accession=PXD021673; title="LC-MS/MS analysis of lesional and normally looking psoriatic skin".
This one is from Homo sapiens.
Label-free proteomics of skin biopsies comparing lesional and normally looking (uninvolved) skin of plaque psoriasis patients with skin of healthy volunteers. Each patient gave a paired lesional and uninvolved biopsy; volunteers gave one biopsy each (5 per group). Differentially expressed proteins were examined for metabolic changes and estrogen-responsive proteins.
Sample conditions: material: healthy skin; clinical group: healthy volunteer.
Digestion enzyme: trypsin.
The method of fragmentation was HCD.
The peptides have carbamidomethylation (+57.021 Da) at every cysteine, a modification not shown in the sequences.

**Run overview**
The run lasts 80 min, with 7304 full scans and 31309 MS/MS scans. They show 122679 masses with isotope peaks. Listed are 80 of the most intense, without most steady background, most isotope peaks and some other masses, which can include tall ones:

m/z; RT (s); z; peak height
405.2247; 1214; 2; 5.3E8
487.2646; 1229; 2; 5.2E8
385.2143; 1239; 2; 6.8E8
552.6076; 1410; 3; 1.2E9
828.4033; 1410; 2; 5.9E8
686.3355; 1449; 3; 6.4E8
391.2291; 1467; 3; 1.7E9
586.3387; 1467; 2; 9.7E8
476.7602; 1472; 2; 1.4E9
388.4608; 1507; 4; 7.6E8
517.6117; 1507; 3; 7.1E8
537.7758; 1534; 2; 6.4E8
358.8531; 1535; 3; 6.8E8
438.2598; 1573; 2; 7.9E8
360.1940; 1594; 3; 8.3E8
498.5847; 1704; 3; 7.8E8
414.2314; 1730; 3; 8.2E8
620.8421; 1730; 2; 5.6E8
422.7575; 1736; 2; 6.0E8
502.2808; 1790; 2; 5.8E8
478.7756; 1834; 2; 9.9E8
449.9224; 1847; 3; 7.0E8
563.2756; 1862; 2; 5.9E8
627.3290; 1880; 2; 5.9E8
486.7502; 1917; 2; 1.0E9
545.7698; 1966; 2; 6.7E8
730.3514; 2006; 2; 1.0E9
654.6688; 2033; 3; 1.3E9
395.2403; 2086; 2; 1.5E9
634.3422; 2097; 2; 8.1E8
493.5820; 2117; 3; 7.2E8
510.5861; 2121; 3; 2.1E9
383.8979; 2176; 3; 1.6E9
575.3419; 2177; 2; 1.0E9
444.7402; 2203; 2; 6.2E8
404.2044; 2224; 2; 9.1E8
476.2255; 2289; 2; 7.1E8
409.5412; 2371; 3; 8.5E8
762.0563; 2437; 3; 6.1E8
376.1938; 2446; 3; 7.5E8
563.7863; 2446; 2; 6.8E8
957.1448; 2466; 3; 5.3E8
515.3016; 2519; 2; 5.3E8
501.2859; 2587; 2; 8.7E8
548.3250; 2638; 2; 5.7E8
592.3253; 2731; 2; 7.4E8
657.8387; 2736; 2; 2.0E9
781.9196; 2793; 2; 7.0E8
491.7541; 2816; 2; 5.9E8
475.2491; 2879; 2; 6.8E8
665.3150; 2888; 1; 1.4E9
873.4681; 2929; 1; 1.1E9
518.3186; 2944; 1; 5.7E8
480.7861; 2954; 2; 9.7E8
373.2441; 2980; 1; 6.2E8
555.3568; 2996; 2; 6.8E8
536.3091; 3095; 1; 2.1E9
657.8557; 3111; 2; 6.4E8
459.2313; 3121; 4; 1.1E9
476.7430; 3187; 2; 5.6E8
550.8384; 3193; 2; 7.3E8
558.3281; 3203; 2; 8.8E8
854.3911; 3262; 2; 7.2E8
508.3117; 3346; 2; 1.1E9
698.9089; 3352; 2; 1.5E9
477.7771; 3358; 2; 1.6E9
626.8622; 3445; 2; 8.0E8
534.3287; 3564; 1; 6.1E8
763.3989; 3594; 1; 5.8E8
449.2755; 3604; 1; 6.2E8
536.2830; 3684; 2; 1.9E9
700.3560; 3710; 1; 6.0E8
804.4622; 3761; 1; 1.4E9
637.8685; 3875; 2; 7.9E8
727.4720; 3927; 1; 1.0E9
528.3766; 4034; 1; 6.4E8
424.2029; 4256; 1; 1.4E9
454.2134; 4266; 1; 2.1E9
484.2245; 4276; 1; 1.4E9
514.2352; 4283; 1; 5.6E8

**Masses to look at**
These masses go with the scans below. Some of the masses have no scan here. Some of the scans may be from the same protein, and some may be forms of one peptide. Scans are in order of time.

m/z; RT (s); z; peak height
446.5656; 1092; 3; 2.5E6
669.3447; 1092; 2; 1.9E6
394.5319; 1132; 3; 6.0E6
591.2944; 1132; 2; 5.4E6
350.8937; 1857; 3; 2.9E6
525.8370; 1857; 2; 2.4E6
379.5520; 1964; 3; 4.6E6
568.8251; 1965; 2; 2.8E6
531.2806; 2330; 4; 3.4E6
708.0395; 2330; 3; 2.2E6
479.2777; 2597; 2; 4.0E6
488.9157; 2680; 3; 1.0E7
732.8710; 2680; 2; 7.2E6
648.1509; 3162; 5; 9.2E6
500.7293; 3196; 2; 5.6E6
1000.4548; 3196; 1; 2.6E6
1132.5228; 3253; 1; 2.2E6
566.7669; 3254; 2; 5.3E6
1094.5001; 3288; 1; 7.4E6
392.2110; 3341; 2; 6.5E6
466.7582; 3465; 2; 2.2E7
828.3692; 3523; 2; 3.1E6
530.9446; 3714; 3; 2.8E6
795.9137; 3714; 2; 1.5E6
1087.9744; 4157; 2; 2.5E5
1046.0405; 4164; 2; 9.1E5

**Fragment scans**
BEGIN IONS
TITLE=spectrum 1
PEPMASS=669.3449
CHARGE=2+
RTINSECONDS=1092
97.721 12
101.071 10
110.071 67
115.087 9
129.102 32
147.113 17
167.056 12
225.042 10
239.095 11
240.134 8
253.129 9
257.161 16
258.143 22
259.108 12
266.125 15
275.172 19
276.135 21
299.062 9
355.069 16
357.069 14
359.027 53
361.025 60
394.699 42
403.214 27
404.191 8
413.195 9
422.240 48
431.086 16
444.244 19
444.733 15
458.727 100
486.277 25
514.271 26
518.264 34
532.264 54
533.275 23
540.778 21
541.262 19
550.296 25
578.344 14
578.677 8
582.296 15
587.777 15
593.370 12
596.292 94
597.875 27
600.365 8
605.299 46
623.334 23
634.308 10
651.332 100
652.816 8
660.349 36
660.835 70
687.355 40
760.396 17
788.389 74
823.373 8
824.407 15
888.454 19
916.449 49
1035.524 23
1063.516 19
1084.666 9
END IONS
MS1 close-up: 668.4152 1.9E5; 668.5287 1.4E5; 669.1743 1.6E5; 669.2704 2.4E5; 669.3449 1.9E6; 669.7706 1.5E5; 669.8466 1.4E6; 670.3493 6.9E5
Candidates, best first: {"RSGNVHHQFQK": "99%"}
Source protein: Serpin B3 (SERPINB3, P29508) (or a close relative)
Fragment annotation: Imm-Q at 101.071; Imm-H at 110.071; y1-H2O at 129.102; y1 at 147.113; y2-H2O at 257.161; y2-NH3 at 258.143; internal HQ at 266.125; y2 at 275.172; internal QF at 276.135; b7++ at 394.699; y6-NH3++ at 404.191; internal HQF at 413.195; y3 at 422.240; b8++ at 458.727; a5 at 486.277; b5 at 514.271; b9++ at 532.264; y4-NH3 at 533.275; y4 at 550.296; y10-H2O++ at 582.296; b10-NH3++ at 587.777; b10++ at 596.292; a6 at 623.334; b6-NH3 at 634.308; b6 at 651.332; p-H2O++ at 660.349; p-NH3++ at 660.835; y5 at 687.355; a7 at 760.396; b7 at 788.389; y6 at 824.407; a8 at 888.454; b8 at 916.449; a9 at 1035.524; b9 at 1063.516

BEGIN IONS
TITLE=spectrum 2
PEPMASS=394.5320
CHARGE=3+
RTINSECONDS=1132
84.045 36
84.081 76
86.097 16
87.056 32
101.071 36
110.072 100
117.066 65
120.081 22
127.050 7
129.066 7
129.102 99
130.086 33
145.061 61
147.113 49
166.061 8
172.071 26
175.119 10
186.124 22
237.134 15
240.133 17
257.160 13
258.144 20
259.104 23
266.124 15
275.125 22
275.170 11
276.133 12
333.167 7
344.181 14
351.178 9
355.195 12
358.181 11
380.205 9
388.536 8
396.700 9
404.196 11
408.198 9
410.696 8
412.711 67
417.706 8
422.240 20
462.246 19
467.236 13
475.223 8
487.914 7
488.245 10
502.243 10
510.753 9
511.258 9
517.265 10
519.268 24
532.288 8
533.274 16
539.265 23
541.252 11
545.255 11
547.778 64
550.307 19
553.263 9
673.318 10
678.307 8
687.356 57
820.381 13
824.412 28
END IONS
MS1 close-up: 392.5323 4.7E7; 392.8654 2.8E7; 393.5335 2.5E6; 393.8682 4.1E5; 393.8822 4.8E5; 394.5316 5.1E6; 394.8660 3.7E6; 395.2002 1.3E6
Relative to scan 1, this peptide measures about 156.10 Da lighter. Recurring here: scan 1's y1, y2, y3, y5 and y6.
Candidates, best first: {"SGNVHHQFQK": "99%"}
Source protein: Serpin B3 (SERPINB3, P29508) (or a close relative)
Fragment annotation: Imm-Q-NH3 at 84.045; Imm-K-NH3 at 84.081; Imm-N at 87.056; Imm-Q at 101.071; Imm-H at 110.072; a2 at 117.066; Imm-F at 120.081; b2-H2O at 127.050; y1-H2O at 129.102; y1-NH3 at 130.086; b2 at 145.061; y1 at 147.113; internal GN at 172.071; internal VH at 237.134; y2-H2O at 257.160; y2-NH3 at 258.144; b3 at 259.104; internal HQ at 266.124; internal HH at 275.125; y2 at 275.170; internal QF at 276.133; y5++ at 344.181; internal NVH at 351.178; y6-NH3++ at 404.196; internal GNVH at 408.198; y6++ at 412.711; y3 at 422.240; y7++ at 462.246; y8-NH3++ at 510.753; y8-NH3++ iso1 at 511.258; y8++ at 519.268; y4-H2O at 532.288; y4-NH3 at 533.274; y9-NH3++ at 539.265; internal HQFQ at 541.252; y9++ at 547.778; y5 at 687.356; y6 at 824.412

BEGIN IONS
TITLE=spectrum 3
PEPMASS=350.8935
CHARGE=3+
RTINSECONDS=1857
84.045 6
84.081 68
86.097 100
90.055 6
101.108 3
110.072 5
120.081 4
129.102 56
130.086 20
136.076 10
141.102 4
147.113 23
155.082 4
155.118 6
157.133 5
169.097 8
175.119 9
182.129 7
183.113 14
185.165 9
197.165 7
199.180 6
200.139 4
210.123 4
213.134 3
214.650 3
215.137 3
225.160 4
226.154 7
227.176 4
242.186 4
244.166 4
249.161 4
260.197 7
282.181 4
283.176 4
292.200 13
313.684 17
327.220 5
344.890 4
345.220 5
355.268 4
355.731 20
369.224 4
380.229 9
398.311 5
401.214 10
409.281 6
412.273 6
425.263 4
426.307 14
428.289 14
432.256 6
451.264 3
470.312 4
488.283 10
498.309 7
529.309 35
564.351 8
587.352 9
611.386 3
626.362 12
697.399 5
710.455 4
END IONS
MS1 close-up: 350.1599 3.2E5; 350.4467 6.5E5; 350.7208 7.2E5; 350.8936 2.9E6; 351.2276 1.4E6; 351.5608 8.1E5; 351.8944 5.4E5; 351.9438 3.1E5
Candidates, best first: {"QVLGPKPALK": "99%"}
Source protein: Macrophage-capping protein (CAPG, P40121)
Fragment annotation: Imm-Q-NH3 at 84.045; Imm-K-NH3 at 84.081; Imm-L/I at 86.097; Imm-K at 101.108; y1-H2O at 129.102; y1-NH3 at 130.086; y1 at 147.113; a2 at 200.139; b2-H2O at 210.123; y2-H2O at 242.186; y2 at 260.197; internal PAL at 282.181; internal GPK at 283.176; y6++ at 327.220; p-H2O+++ at 344.890; p-NH3+++ at 345.220; y7++ at 355.731; b4-H2O at 380.229; y8++ at 412.273; y4 at 428.289; y7 at 710.455

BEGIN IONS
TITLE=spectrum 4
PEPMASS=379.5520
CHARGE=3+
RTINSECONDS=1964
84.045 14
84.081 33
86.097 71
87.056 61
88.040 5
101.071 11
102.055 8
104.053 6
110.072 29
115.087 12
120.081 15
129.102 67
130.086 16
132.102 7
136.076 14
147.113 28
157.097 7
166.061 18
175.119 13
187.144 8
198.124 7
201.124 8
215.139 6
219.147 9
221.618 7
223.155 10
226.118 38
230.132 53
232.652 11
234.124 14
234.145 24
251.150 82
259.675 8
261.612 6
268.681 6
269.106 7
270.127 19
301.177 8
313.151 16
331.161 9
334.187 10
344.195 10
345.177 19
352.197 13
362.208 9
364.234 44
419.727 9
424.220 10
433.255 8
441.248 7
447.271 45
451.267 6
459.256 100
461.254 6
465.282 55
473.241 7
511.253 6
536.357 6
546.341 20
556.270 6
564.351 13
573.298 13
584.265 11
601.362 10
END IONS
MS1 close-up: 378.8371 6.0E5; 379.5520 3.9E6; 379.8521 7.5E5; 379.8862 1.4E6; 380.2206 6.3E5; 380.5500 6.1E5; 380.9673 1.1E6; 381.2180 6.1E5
Candidates, best first: {"IHLTVNPQSK": "99%"}
Source protein: Inter-alpha-trypsin inhibitor heavy chain H1 (ITIH1, P19827)
Fragment annotation: Imm-Q-NH3 at 84.045; Imm-K-NH3 at 84.081; Imm-L/I at 86.097; Imm-N at 87.056; Imm-Q at 101.071; Imm-H at 110.072; y1-H2O at 129.102; y1-NH3 at 130.086; y1 at 147.113; internal LT-CO at 187.144; internal PQ-CO at 198.124; internal TV at 201.124; internal LT at 215.139; y4-NH3++ at 221.618; a2 at 223.155; internal PQ at 226.118; y4++ at 230.132; y2 at 234.145; b2 at 251.150; internal PQS at 313.151; internal HLT-H2O at 334.187; y3-H2O at 344.195; y3-NH3 at 345.177; internal HLT at 352.197; b3 at 364.234; y4-H2O at 441.248; b4-H2O at 447.271; internal HLTV at 451.267; y4 at 459.256; b4 at 465.282; a5 at 536.357; b5-H2O at 546.341; y5-NH3 at 556.270; b5 at 564.351; y5 at 573.298

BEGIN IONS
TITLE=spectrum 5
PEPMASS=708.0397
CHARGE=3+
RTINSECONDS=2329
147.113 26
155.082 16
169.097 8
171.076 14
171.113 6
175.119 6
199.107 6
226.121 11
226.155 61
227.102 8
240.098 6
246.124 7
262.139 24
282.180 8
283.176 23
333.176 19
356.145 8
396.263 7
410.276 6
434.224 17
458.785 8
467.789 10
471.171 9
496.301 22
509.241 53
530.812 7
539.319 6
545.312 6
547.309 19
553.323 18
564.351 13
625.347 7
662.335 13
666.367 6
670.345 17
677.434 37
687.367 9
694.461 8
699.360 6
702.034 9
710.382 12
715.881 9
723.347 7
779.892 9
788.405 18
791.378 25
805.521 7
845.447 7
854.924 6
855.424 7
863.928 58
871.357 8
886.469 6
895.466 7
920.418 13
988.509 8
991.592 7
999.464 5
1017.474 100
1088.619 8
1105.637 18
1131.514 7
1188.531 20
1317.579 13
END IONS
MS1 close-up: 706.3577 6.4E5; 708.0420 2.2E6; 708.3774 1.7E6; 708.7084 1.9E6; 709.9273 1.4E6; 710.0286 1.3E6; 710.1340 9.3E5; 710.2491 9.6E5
Candidates, best first: {"LGPKPALKEGNPEEDLTADK": "99%"}
Source protein: Macrophage-capping protein (CAPG, P40121)
Fragment annotation: y1 at 147.113; internal GP at 155.082; internal PA at 169.097; b2 at 171.113; internal PE-CO at 199.107; internal PK at 226.155; internal PE at 227.102; y2 at 262.139; internal PAL at 282.180; internal GPK at 283.176; y3 at 333.176; internal PEE at 356.145; b4 at 396.263; internal KPAL at 410.276; y4 at 434.224; b9-H2O++ at 458.785; b9++ at 467.789; internal PEED at 471.171; b10++ at 496.301; y9++ at 509.241; internal PALKE at 539.319; y5 at 547.309; b11++ at 553.323; b6 at 564.351; y6 at 662.335; b13++ at 666.367; y19+++ at 670.345; b7 at 677.434; p-H2O+++ at 702.034; y13++ at 723.347; b15++ at 788.405; y7 at 791.378; y16-H2O++ at 854.924; y16-H2O++ iso1 at 855.424; y16++ at 863.928; b17-H2O++ at 886.469; b17++ at 895.466; y8 at 920.418; b19++ at 988.509; b10 at 991.592; y9-H2O at 999.464; y9 at 1017.474; b11-NH3 at 1088.619; b11 at 1105.637; y10 at 1131.514; y11 at 1188.531; y12 at 1317.579

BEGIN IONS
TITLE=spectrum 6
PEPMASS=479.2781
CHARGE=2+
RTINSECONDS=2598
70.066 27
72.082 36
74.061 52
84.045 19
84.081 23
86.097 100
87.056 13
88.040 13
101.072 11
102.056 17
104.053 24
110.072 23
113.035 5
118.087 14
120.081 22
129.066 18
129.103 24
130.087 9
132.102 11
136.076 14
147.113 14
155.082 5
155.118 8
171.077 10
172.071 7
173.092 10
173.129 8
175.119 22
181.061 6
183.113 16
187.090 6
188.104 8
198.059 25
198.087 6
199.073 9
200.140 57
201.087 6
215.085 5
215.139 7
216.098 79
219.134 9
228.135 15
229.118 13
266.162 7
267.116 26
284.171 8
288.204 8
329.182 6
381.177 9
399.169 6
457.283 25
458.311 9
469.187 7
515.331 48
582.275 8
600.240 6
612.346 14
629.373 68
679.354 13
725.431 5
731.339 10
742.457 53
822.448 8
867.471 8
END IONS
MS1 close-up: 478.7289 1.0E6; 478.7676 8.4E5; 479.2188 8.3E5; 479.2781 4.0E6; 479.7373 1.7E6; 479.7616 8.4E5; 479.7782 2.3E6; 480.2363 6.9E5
Candidates, best first: {"TNLNGGLLR": "99%"}
Source protein: Inter-alpha-trypsin inhibitor heavy chain H1 (ITIH1, P19827)
Fragment annotation: a1 at 74.061; Imm-L/I at 86.097; Imm-N at 87.056; internal NG at 172.071; y1 at 175.119; a2 at 188.104; b2-H2O at 198.087; b2-NH3 at 199.073; internal NL-CO at 200.140; b2 at 216.098; internal NL at 228.135; y2 at 288.204; b3 at 329.182; y4 at 458.311; y5 at 515.331; y6-NH3 at 612.346; y6 at 629.373; y7-NH3 at 725.431; y7 at 742.457

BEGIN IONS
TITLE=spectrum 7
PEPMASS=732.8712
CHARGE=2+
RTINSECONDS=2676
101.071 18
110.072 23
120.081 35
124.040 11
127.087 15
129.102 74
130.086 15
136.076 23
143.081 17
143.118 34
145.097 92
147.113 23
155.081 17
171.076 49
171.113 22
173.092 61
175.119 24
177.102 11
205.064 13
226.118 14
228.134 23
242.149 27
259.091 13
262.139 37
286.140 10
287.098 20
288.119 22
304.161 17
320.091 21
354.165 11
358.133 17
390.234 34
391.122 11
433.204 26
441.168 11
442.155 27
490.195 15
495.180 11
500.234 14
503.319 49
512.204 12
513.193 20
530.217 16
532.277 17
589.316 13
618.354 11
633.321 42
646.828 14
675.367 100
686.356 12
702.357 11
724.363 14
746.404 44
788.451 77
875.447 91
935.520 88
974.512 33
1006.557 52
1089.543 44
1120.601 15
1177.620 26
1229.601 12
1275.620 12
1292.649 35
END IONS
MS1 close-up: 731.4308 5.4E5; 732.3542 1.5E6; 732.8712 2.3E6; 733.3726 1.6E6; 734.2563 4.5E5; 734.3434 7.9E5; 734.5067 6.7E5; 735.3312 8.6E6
Candidates, best first: {"TADGNAFIGDIKDK": "99%"}
Source protein: Inter-alpha-trypsin inhibitor heavy chain H1 (ITIH1, P19827)
Fragment annotation: Imm-F at 120.081; y1-H2O at 129.102; y1-NH3 at 130.086; internal IG-CO at 143.118; a2 at 145.097; y1 at 147.113; b2-H2O at 155.081; internal IG at 171.113; b2 at 173.092; y2 at 262.139; internal IGD at 286.140; internal DGN at 287.098; b3 at 288.119; internal ADGN at 358.133; y3 at 390.234; b5-H2O at 441.168; b5-NH3 at 442.155; y4 at 503.319; b6-NH3 at 513.193; b6 at 530.217; y11++ at 589.316; y12++ at 646.828; y6 at 675.367; p-NH3++ at 724.363; y7 at 788.451; y8 at 935.520; y9 at 1006.557; y10 at 1120.601; y11 at 1177.620; y12-NH3 at 1275.620; y12 at 1292.649

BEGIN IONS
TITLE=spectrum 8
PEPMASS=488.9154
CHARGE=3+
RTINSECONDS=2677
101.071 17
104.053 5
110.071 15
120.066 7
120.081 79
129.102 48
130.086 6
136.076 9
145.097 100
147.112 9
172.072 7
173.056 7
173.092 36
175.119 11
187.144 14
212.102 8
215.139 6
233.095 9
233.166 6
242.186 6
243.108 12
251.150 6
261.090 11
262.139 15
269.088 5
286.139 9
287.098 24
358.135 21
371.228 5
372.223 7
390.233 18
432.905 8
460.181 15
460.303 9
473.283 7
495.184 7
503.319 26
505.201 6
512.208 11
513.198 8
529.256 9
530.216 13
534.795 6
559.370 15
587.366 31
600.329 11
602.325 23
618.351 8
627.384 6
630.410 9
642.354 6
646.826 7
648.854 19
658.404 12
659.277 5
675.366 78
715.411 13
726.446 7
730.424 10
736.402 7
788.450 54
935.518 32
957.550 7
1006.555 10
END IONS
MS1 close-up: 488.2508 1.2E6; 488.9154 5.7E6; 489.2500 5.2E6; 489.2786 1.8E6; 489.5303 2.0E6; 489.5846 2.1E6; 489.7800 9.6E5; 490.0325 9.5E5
The same neutral mass as scan 7, in a different charge state and at about the same time. The peaks in common include that scan's y2, y3, y4, y6, y7, y8, y9 and y12++.
Candidates, best first: {"TADGNAFIGDIKDK": "99%"}
Source protein: Inter-alpha-trypsin inhibitor heavy chain H1 (ITIH1, P19827)
Fragment annotation: Imm-F at 120.081; y1-H2O at 129.102; y1-NH3 at 130.086; a2 at 145.097; y1 at 147.112; internal GN at 172.072; internal DG at 173.056; b2 at 173.092; internal IK at 242.186; internal GNA at 243.108; y2 at 262.139; internal IGD at 286.139; internal DGN at 287.098; internal ADGN at 358.135; y3-H2O at 372.223; y3 at 390.233; y4 at 503.319; b6-H2O at 512.208; b6-NH3 at 513.198; b6 at 530.216; y5-H2O at 600.329; y12++ at 646.826; b7-H2O at 659.277; y6 at 675.366; y7 at 788.450; y8 at 935.518; y9 at 1006.555

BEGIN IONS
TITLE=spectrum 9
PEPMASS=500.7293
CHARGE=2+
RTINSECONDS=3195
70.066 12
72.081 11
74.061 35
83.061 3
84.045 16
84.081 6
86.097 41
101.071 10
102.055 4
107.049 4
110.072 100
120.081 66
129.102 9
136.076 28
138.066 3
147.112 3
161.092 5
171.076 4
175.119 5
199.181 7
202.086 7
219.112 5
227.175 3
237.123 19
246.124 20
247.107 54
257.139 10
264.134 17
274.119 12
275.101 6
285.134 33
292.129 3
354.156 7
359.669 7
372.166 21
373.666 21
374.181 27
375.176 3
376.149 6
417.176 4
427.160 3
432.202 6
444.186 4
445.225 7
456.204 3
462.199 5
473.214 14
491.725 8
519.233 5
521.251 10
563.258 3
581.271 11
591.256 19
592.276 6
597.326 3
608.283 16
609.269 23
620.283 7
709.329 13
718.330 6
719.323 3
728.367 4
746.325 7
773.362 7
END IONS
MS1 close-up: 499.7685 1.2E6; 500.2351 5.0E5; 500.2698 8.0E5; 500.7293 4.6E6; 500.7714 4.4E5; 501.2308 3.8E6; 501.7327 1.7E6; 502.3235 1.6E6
Candidates, best first: {"QYTSFHFA": "99%"}
Source protein: Serpin B3 (SERPINB3, P29508)
Fragment annotation: Imm-T at 74.061; Imm-Q-NH3 at 84.045; a1 at 101.071; Imm-H at 110.072; Imm-F at 120.081; Imm-Y at 136.076; y2-H2O at 219.112; y2 at 237.123; internal FH-CO at 257.139; a2 at 264.134; b2-H2O at 274.119; b2-NH3 at 275.101; internal FH at 285.134; b2 at 292.129; internal SFH-H2O at 354.156; internal SFH at 372.166; b6-H2O++ at 373.666; y3 at 374.181; b3-NH3 at 376.149; internal FHF at 432.202; b7++ at 456.204; b4-H2O at 462.199; internal TSFH at 473.214; p-H2O++ at 491.725; internal SFHF at 519.233; y4 at 521.251; y5 at 608.283; b5-H2O at 609.269; y6 at 709.329; b6-H2O at 746.325

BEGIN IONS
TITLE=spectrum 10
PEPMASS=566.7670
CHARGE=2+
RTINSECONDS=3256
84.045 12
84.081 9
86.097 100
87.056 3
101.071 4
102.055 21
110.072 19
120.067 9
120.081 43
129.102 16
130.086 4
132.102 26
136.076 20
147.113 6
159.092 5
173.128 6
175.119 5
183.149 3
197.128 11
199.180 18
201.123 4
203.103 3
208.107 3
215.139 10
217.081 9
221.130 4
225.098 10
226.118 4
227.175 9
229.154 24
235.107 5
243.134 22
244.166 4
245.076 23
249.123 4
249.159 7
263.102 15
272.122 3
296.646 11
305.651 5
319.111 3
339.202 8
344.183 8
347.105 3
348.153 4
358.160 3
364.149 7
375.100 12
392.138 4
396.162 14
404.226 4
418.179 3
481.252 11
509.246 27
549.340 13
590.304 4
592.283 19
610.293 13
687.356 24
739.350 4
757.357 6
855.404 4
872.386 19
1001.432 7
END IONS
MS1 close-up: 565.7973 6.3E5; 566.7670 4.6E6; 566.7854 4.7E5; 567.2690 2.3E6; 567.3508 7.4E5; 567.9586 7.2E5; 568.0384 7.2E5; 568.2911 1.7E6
Candidates, best first: {"HSGNITFDEI": "99%"}
Source protein: Large ribosomal subunit protein uL11 (RPL12, P30050)
Fragment annotation: Imm-E-H2O at 84.045; Imm-L/I at 86.097; Imm-N at 87.056; Imm-E at 102.055; Imm-H at 110.072; Imm-F at 120.081; y1 at 132.102; internal IT-H2O at 197.128; internal IT at 215.139; internal DE-CO at 217.081; internal TF-CO at 221.130; b2 at 225.098; internal FD-CO at 235.107; y2-H2O at 243.134; internal DE at 245.076; internal TF at 249.123; internal FD at 263.102; b6-H2O++ at 296.646; b6++ at 305.651; y3-H2O at 358.160; internal TFD at 364.149; b4 at 396.162; a5 at 481.252; b5 at 509.246; b6-H2O at 592.283; b6 at 610.293; b7-H2O at 739.350; b7 at 757.357; b8 at 872.386; b9 at 1001.432

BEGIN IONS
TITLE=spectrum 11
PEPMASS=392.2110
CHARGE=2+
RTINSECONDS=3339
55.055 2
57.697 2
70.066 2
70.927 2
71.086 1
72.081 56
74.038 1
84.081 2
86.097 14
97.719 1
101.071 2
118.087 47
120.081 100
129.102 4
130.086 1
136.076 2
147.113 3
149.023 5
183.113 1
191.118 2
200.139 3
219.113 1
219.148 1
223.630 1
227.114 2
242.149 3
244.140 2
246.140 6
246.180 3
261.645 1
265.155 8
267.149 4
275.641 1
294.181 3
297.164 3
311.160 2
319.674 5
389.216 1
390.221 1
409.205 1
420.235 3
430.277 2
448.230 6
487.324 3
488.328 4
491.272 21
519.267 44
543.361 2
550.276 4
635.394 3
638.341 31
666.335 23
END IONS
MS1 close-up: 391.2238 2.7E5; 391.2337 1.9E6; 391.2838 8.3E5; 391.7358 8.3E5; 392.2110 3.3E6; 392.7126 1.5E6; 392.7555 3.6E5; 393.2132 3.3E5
Candidates, best first: {"SRGFAFV": "80%"}
Source protein: Transformer-2 protein homolog beta (TRA2B, P62995) (or a close relative), if the peptide is right
Fragment annotation: Imm-V at 72.081; y1 at 118.087; Imm-F at 120.081; internal FA-CO at 191.118; internal FA at 219.113; b2-NH3 at 227.114; b2 at 244.140; y2 at 265.155; a4 at 420.235; b4 at 448.230; a5 at 491.272; b5 at 519.267; a6 at 638.341; b6 at 666.335

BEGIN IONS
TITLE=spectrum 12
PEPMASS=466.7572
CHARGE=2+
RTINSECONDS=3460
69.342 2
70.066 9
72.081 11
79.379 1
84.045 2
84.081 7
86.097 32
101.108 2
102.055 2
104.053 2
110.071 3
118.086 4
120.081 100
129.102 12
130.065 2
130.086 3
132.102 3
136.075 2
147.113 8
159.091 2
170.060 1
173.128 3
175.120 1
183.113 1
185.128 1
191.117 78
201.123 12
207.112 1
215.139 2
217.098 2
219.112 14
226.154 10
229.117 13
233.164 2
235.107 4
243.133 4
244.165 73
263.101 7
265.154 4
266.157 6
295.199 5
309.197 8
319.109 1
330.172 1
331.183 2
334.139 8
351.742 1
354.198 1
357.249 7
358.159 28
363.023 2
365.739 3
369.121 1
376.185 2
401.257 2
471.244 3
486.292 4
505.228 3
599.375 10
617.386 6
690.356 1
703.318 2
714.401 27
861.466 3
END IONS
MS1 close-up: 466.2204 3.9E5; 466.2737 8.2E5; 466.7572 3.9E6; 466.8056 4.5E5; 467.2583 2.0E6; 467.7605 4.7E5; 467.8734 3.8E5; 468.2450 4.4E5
Candidates, best first: {"AFDLEIPK": "99%"}
Source protein: Inter-alpha-trypsin inhibitor heavy chain H1 (ITIH1, P19827)
Fragment annotation: Imm-P at 70.066; Imm-E-H2O at 84.045; Imm-K-NH3 at 84.081; Imm-L/I at 86.097; Imm-K at 101.108; Imm-E at 102.055; Imm-F at 120.081; y1-H2O at 129.102; y1-NH3 at 130.086; y1 at 147.113; a2 at 191.117; internal DL-CO at 201.123; internal LE-CO at 215.139; b2 at 219.112; y2-H2O at 226.154; internal DL at 229.117; internal FD-CO at 235.107; internal LE at 243.133; y2 at 244.165; internal FD at 263.101; b3 at 334.139; y3 at 357.249; internal DLE at 358.159; internal FDL at 376.185; internal DLEI at 471.244; y4 at 486.292; internal FDLE at 505.228; y5 at 599.375; y6 at 714.401; y7 at 861.466

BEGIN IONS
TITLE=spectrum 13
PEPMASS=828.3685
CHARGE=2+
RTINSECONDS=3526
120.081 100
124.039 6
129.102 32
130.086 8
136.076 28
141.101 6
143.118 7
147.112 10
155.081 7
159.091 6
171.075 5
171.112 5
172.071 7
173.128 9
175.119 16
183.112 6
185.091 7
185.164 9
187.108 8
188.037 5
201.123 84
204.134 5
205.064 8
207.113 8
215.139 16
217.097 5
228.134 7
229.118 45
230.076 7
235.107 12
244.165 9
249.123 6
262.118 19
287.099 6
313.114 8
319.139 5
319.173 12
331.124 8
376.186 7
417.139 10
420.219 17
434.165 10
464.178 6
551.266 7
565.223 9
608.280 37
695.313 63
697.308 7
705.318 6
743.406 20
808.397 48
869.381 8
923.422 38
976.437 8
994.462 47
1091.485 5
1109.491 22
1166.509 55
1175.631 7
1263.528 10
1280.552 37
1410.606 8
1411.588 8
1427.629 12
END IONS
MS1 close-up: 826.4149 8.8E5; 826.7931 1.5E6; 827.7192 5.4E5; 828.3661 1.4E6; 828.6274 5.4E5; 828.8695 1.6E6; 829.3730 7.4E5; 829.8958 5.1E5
Candidates, best first: {"DIFNGDADLSGMTGSR": "99%"}
Source protein: Serpin B3 (SERPINB3, P29508)
Fragment annotation: Imm-F at 120.081; internal NG at 172.071; y1 at 175.119; a2 at 201.123; b2 at 229.118; internal FN at 262.118; internal NGD at 287.099; internal FNG at 319.139; y3 at 319.173; b3 at 376.186; y4 at 420.219; internal FNGD at 434.165; y6 at 608.280; y7 at 695.313; y8 at 808.397; y9 at 923.422; y10 at 994.462; y11-H2O at 1091.485; y11 at 1109.491; y12 at 1166.509; y13-NH3 at 1263.528; y13 at 1280.552; y14-NH3 at 1410.606; y14 at 1427.629

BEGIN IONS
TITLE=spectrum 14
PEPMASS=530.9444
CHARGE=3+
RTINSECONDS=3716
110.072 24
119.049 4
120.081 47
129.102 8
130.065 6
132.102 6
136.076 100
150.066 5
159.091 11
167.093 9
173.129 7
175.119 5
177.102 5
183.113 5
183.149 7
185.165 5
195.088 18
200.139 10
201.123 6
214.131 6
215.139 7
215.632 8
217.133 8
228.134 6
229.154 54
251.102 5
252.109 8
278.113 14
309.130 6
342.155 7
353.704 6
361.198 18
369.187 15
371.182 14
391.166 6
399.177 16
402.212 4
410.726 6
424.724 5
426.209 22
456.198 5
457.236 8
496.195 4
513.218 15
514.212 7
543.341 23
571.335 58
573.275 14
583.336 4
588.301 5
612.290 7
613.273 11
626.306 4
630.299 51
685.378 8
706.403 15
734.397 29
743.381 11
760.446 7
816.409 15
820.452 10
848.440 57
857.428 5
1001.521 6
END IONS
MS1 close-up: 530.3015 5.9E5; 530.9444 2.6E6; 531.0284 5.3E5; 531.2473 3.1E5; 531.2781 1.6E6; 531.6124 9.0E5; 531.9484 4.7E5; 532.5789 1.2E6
Candidates, best first: {"GRFPLYNLGFGHNV": "99%"}
Source protein: Inter-alpha-trypsin inhibitor heavy chain H1 (ITIH1, P19827)
Fragment annotation: Imm-H at 110.072; Imm-F at 120.081; Imm-Y at 136.076; internal GH-CO at 167.093; internal GH at 195.088; internal NL-CO at 200.139; b2 at 214.131; internal NL at 228.134; internal HN at 252.109; internal YN at 278.113; internal GHN at 309.130; internal FGH at 342.155; b3 at 361.198; y3 at 369.187; internal GFGH at 399.177; b7++ at 424.724; y4 at 426.209; internal FGHN at 456.198; a5 at 543.341; b5 at 571.335; y5 at 573.275; y6-NH3 at 613.273; y6 at 630.299; a6 at 706.403; b6 at 734.397; y7 at 743.381; b7 at 848.440; y8 at 857.428; b9-NH3 at 1001.521

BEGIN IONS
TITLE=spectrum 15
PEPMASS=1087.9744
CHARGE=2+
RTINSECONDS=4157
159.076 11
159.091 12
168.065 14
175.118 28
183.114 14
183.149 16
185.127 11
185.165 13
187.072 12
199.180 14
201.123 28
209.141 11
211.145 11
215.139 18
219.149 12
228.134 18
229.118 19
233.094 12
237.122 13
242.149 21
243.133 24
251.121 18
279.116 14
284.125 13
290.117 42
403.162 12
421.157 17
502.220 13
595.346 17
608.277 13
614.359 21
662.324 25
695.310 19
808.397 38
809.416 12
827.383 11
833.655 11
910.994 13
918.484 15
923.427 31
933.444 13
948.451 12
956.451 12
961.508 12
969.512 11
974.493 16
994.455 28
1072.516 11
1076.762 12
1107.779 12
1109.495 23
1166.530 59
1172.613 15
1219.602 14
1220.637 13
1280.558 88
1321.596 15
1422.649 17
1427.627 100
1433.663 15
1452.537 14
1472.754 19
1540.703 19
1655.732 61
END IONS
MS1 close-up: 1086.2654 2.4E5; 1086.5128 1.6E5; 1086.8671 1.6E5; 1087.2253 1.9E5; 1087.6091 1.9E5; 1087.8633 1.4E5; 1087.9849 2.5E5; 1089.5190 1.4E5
Relative to scan 13, this peptide measures about 519.21 Da heavier. The peaks in common include scan 13's y7, y8, y9, y10, y11, y12, y13 and y14.
Candidates, best first: {"TMGMVDIFNGDADLSGMTGSR": "99%"}
Source protein: Serpin B3 (SERPINB3, P29508)
Fragment annotation: internal TG at 159.076; y1 at 175.118; internal LS-H2O at 183.114; internal DA at 187.072; internal LS at 201.123; internal DI at 229.118; b2 at 233.094; b3 at 290.117; internal GMVD at 403.162; b4 at 421.157; b5-H2O at 502.220; y6 at 608.277; y7 at 695.310; y8 at 808.397; y9 at 923.427; y10 at 994.455; y11 at 1109.495; y12 at 1166.530; y13 at 1280.558; y14 at 1427.627; y15 at 1540.703; y16 at 1655.732

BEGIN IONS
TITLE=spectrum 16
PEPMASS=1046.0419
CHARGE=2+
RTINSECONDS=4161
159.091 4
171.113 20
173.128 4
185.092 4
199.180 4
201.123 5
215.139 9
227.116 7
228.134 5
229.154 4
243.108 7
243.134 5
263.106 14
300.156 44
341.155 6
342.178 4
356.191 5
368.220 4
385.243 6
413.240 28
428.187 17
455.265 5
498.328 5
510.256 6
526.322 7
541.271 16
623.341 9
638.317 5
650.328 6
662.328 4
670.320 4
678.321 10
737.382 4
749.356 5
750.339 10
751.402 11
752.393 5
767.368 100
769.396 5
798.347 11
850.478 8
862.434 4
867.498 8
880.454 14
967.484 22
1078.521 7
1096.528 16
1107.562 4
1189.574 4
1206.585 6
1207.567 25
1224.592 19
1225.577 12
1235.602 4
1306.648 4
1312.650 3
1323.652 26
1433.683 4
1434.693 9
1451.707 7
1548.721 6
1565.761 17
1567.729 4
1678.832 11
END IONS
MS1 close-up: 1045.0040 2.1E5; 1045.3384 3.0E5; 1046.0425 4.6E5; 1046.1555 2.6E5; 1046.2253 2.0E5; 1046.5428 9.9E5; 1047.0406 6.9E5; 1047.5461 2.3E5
Candidates, best first: {"GIEILNQVQESLPELSNHA": "99%"}
Source protein: Inter-alpha-trypsin inhibitor heavy chain H1 (ITIH1, P19827)
Fragment annotation: b2 at 171.113; internal SL-CO at 173.128; internal SL at 201.123; internal IE-CO at 215.139; y2 at 227.116; internal LN at 228.134; internal NQ at 243.108; internal IE at 243.134; b3 at 300.156; y3 at 341.155; internal NQV at 342.178; internal LNQ at 356.191; a4 at 385.243; b4 at 413.240; y4 at 428.187; internal LNQV at 455.265; a5 at 498.328; b5 at 526.322; y5 at 541.271; b6-NH3 at 623.341; y12++ at 662.328; y6 at 670.320; internal PELSNH at 678.321; y7-H2O at 749.356; y7-NH3 at 750.339; b7-NH3 at 751.402; y7 at 767.368; b8-NH3 at 850.478; y8-H2O at 862.434; b8 at 867.498; y8 at 880.454; y9 at 967.484; y10-H2O at 1078.521; y10 at 1096.528; b10-NH3 at 1107.562; y11-H2O at 1206.585; y11-NH3 at 1207.567; y11 at 1224.592; y12-NH3 at 1306.648; y12 at 1323.652; y13-H2O at 1433.683; y13-NH3 at 1434.693; y13 at 1451.707; y14-NH3 at 1548.721; y14 at 1565.761; y15 at 1678.832

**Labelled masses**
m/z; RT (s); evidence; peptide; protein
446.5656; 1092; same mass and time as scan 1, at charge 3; RSGNVHHQFQK; SERPINB3 (or a close relative)
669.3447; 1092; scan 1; RSGNVHHQFQK; SERPINB3 (or a close relative)
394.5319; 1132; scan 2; SGNVHHQFQK; SERPINB3 (or a close relative)
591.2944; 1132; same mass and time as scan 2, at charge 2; SGNVHHQFQK; SERPINB3 (or a close relative)
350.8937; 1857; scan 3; QVLGPKPALK; CAPG
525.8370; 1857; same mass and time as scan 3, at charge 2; QVLGPKPALK; CAPG
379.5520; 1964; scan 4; IHLTVNPQSK; ITIH1
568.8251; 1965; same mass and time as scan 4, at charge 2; IHLTVNPQSK; ITIH1
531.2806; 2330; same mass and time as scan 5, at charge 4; LGPKPALKEGNPEEDLTADK; CAPG
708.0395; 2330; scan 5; LGPKPALKEGNPEEDLTADK; CAPG
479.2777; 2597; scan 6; TNLNGGLLR; ITIH1
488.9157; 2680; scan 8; TADGNAFIGDIKDK; ITIH1
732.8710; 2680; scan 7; TADGNAFIGDIKDK; ITIH1
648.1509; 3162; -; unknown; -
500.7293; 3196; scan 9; QYTSFHFA; SERPINB3
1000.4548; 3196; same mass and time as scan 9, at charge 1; QYTSFHFA; SERPINB3
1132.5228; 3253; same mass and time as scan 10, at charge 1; HSGNITFDEI; RPL12
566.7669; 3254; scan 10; HSGNITFDEI; RPL12
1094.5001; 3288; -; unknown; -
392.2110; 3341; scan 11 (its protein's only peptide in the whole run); SRGFAFV (uncertain); TRA2B (or a close relative), if the peptide is right (rests on one peptide)
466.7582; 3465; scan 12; AFDLEIPK; ITIH1
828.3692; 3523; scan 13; DIFNGDADLSGMTGSR; SERPINB3
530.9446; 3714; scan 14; GRFPLYNLGFGHNV; ITIH1
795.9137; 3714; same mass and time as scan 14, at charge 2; GRFPLYNLGFGHNV; ITIH1
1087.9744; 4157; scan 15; TMGMVDIFNGDADLSGMTGSR; SERPINB3
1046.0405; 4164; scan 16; GIEILNQVQESLPELSNHA; ITIH1

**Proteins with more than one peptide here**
- Scans 1, 2, 9, 13 and 15: 5 peptides of Serpin B3 (SERPINB3, P29508). These scans cover residues 77-87, 215-222 and 301-321 of its 390 residues. 2 of the peptides could also come from a close relative.
- Scans 3 and 5: 2 peptides of Macrophage-capping protein (CAPG, P40121). These scans cover residues 222-243 of its 348 residues.
- Scans 4, 6, 7, 8, 12, 14 and 16: 6 peptides of Inter-alpha-trypsin inhibitor heavy chain H1 (ITIH1, P19827). These scans cover residues 86-93, 103-116, 148-157, 368-395 and 426-439 of its 911 residues.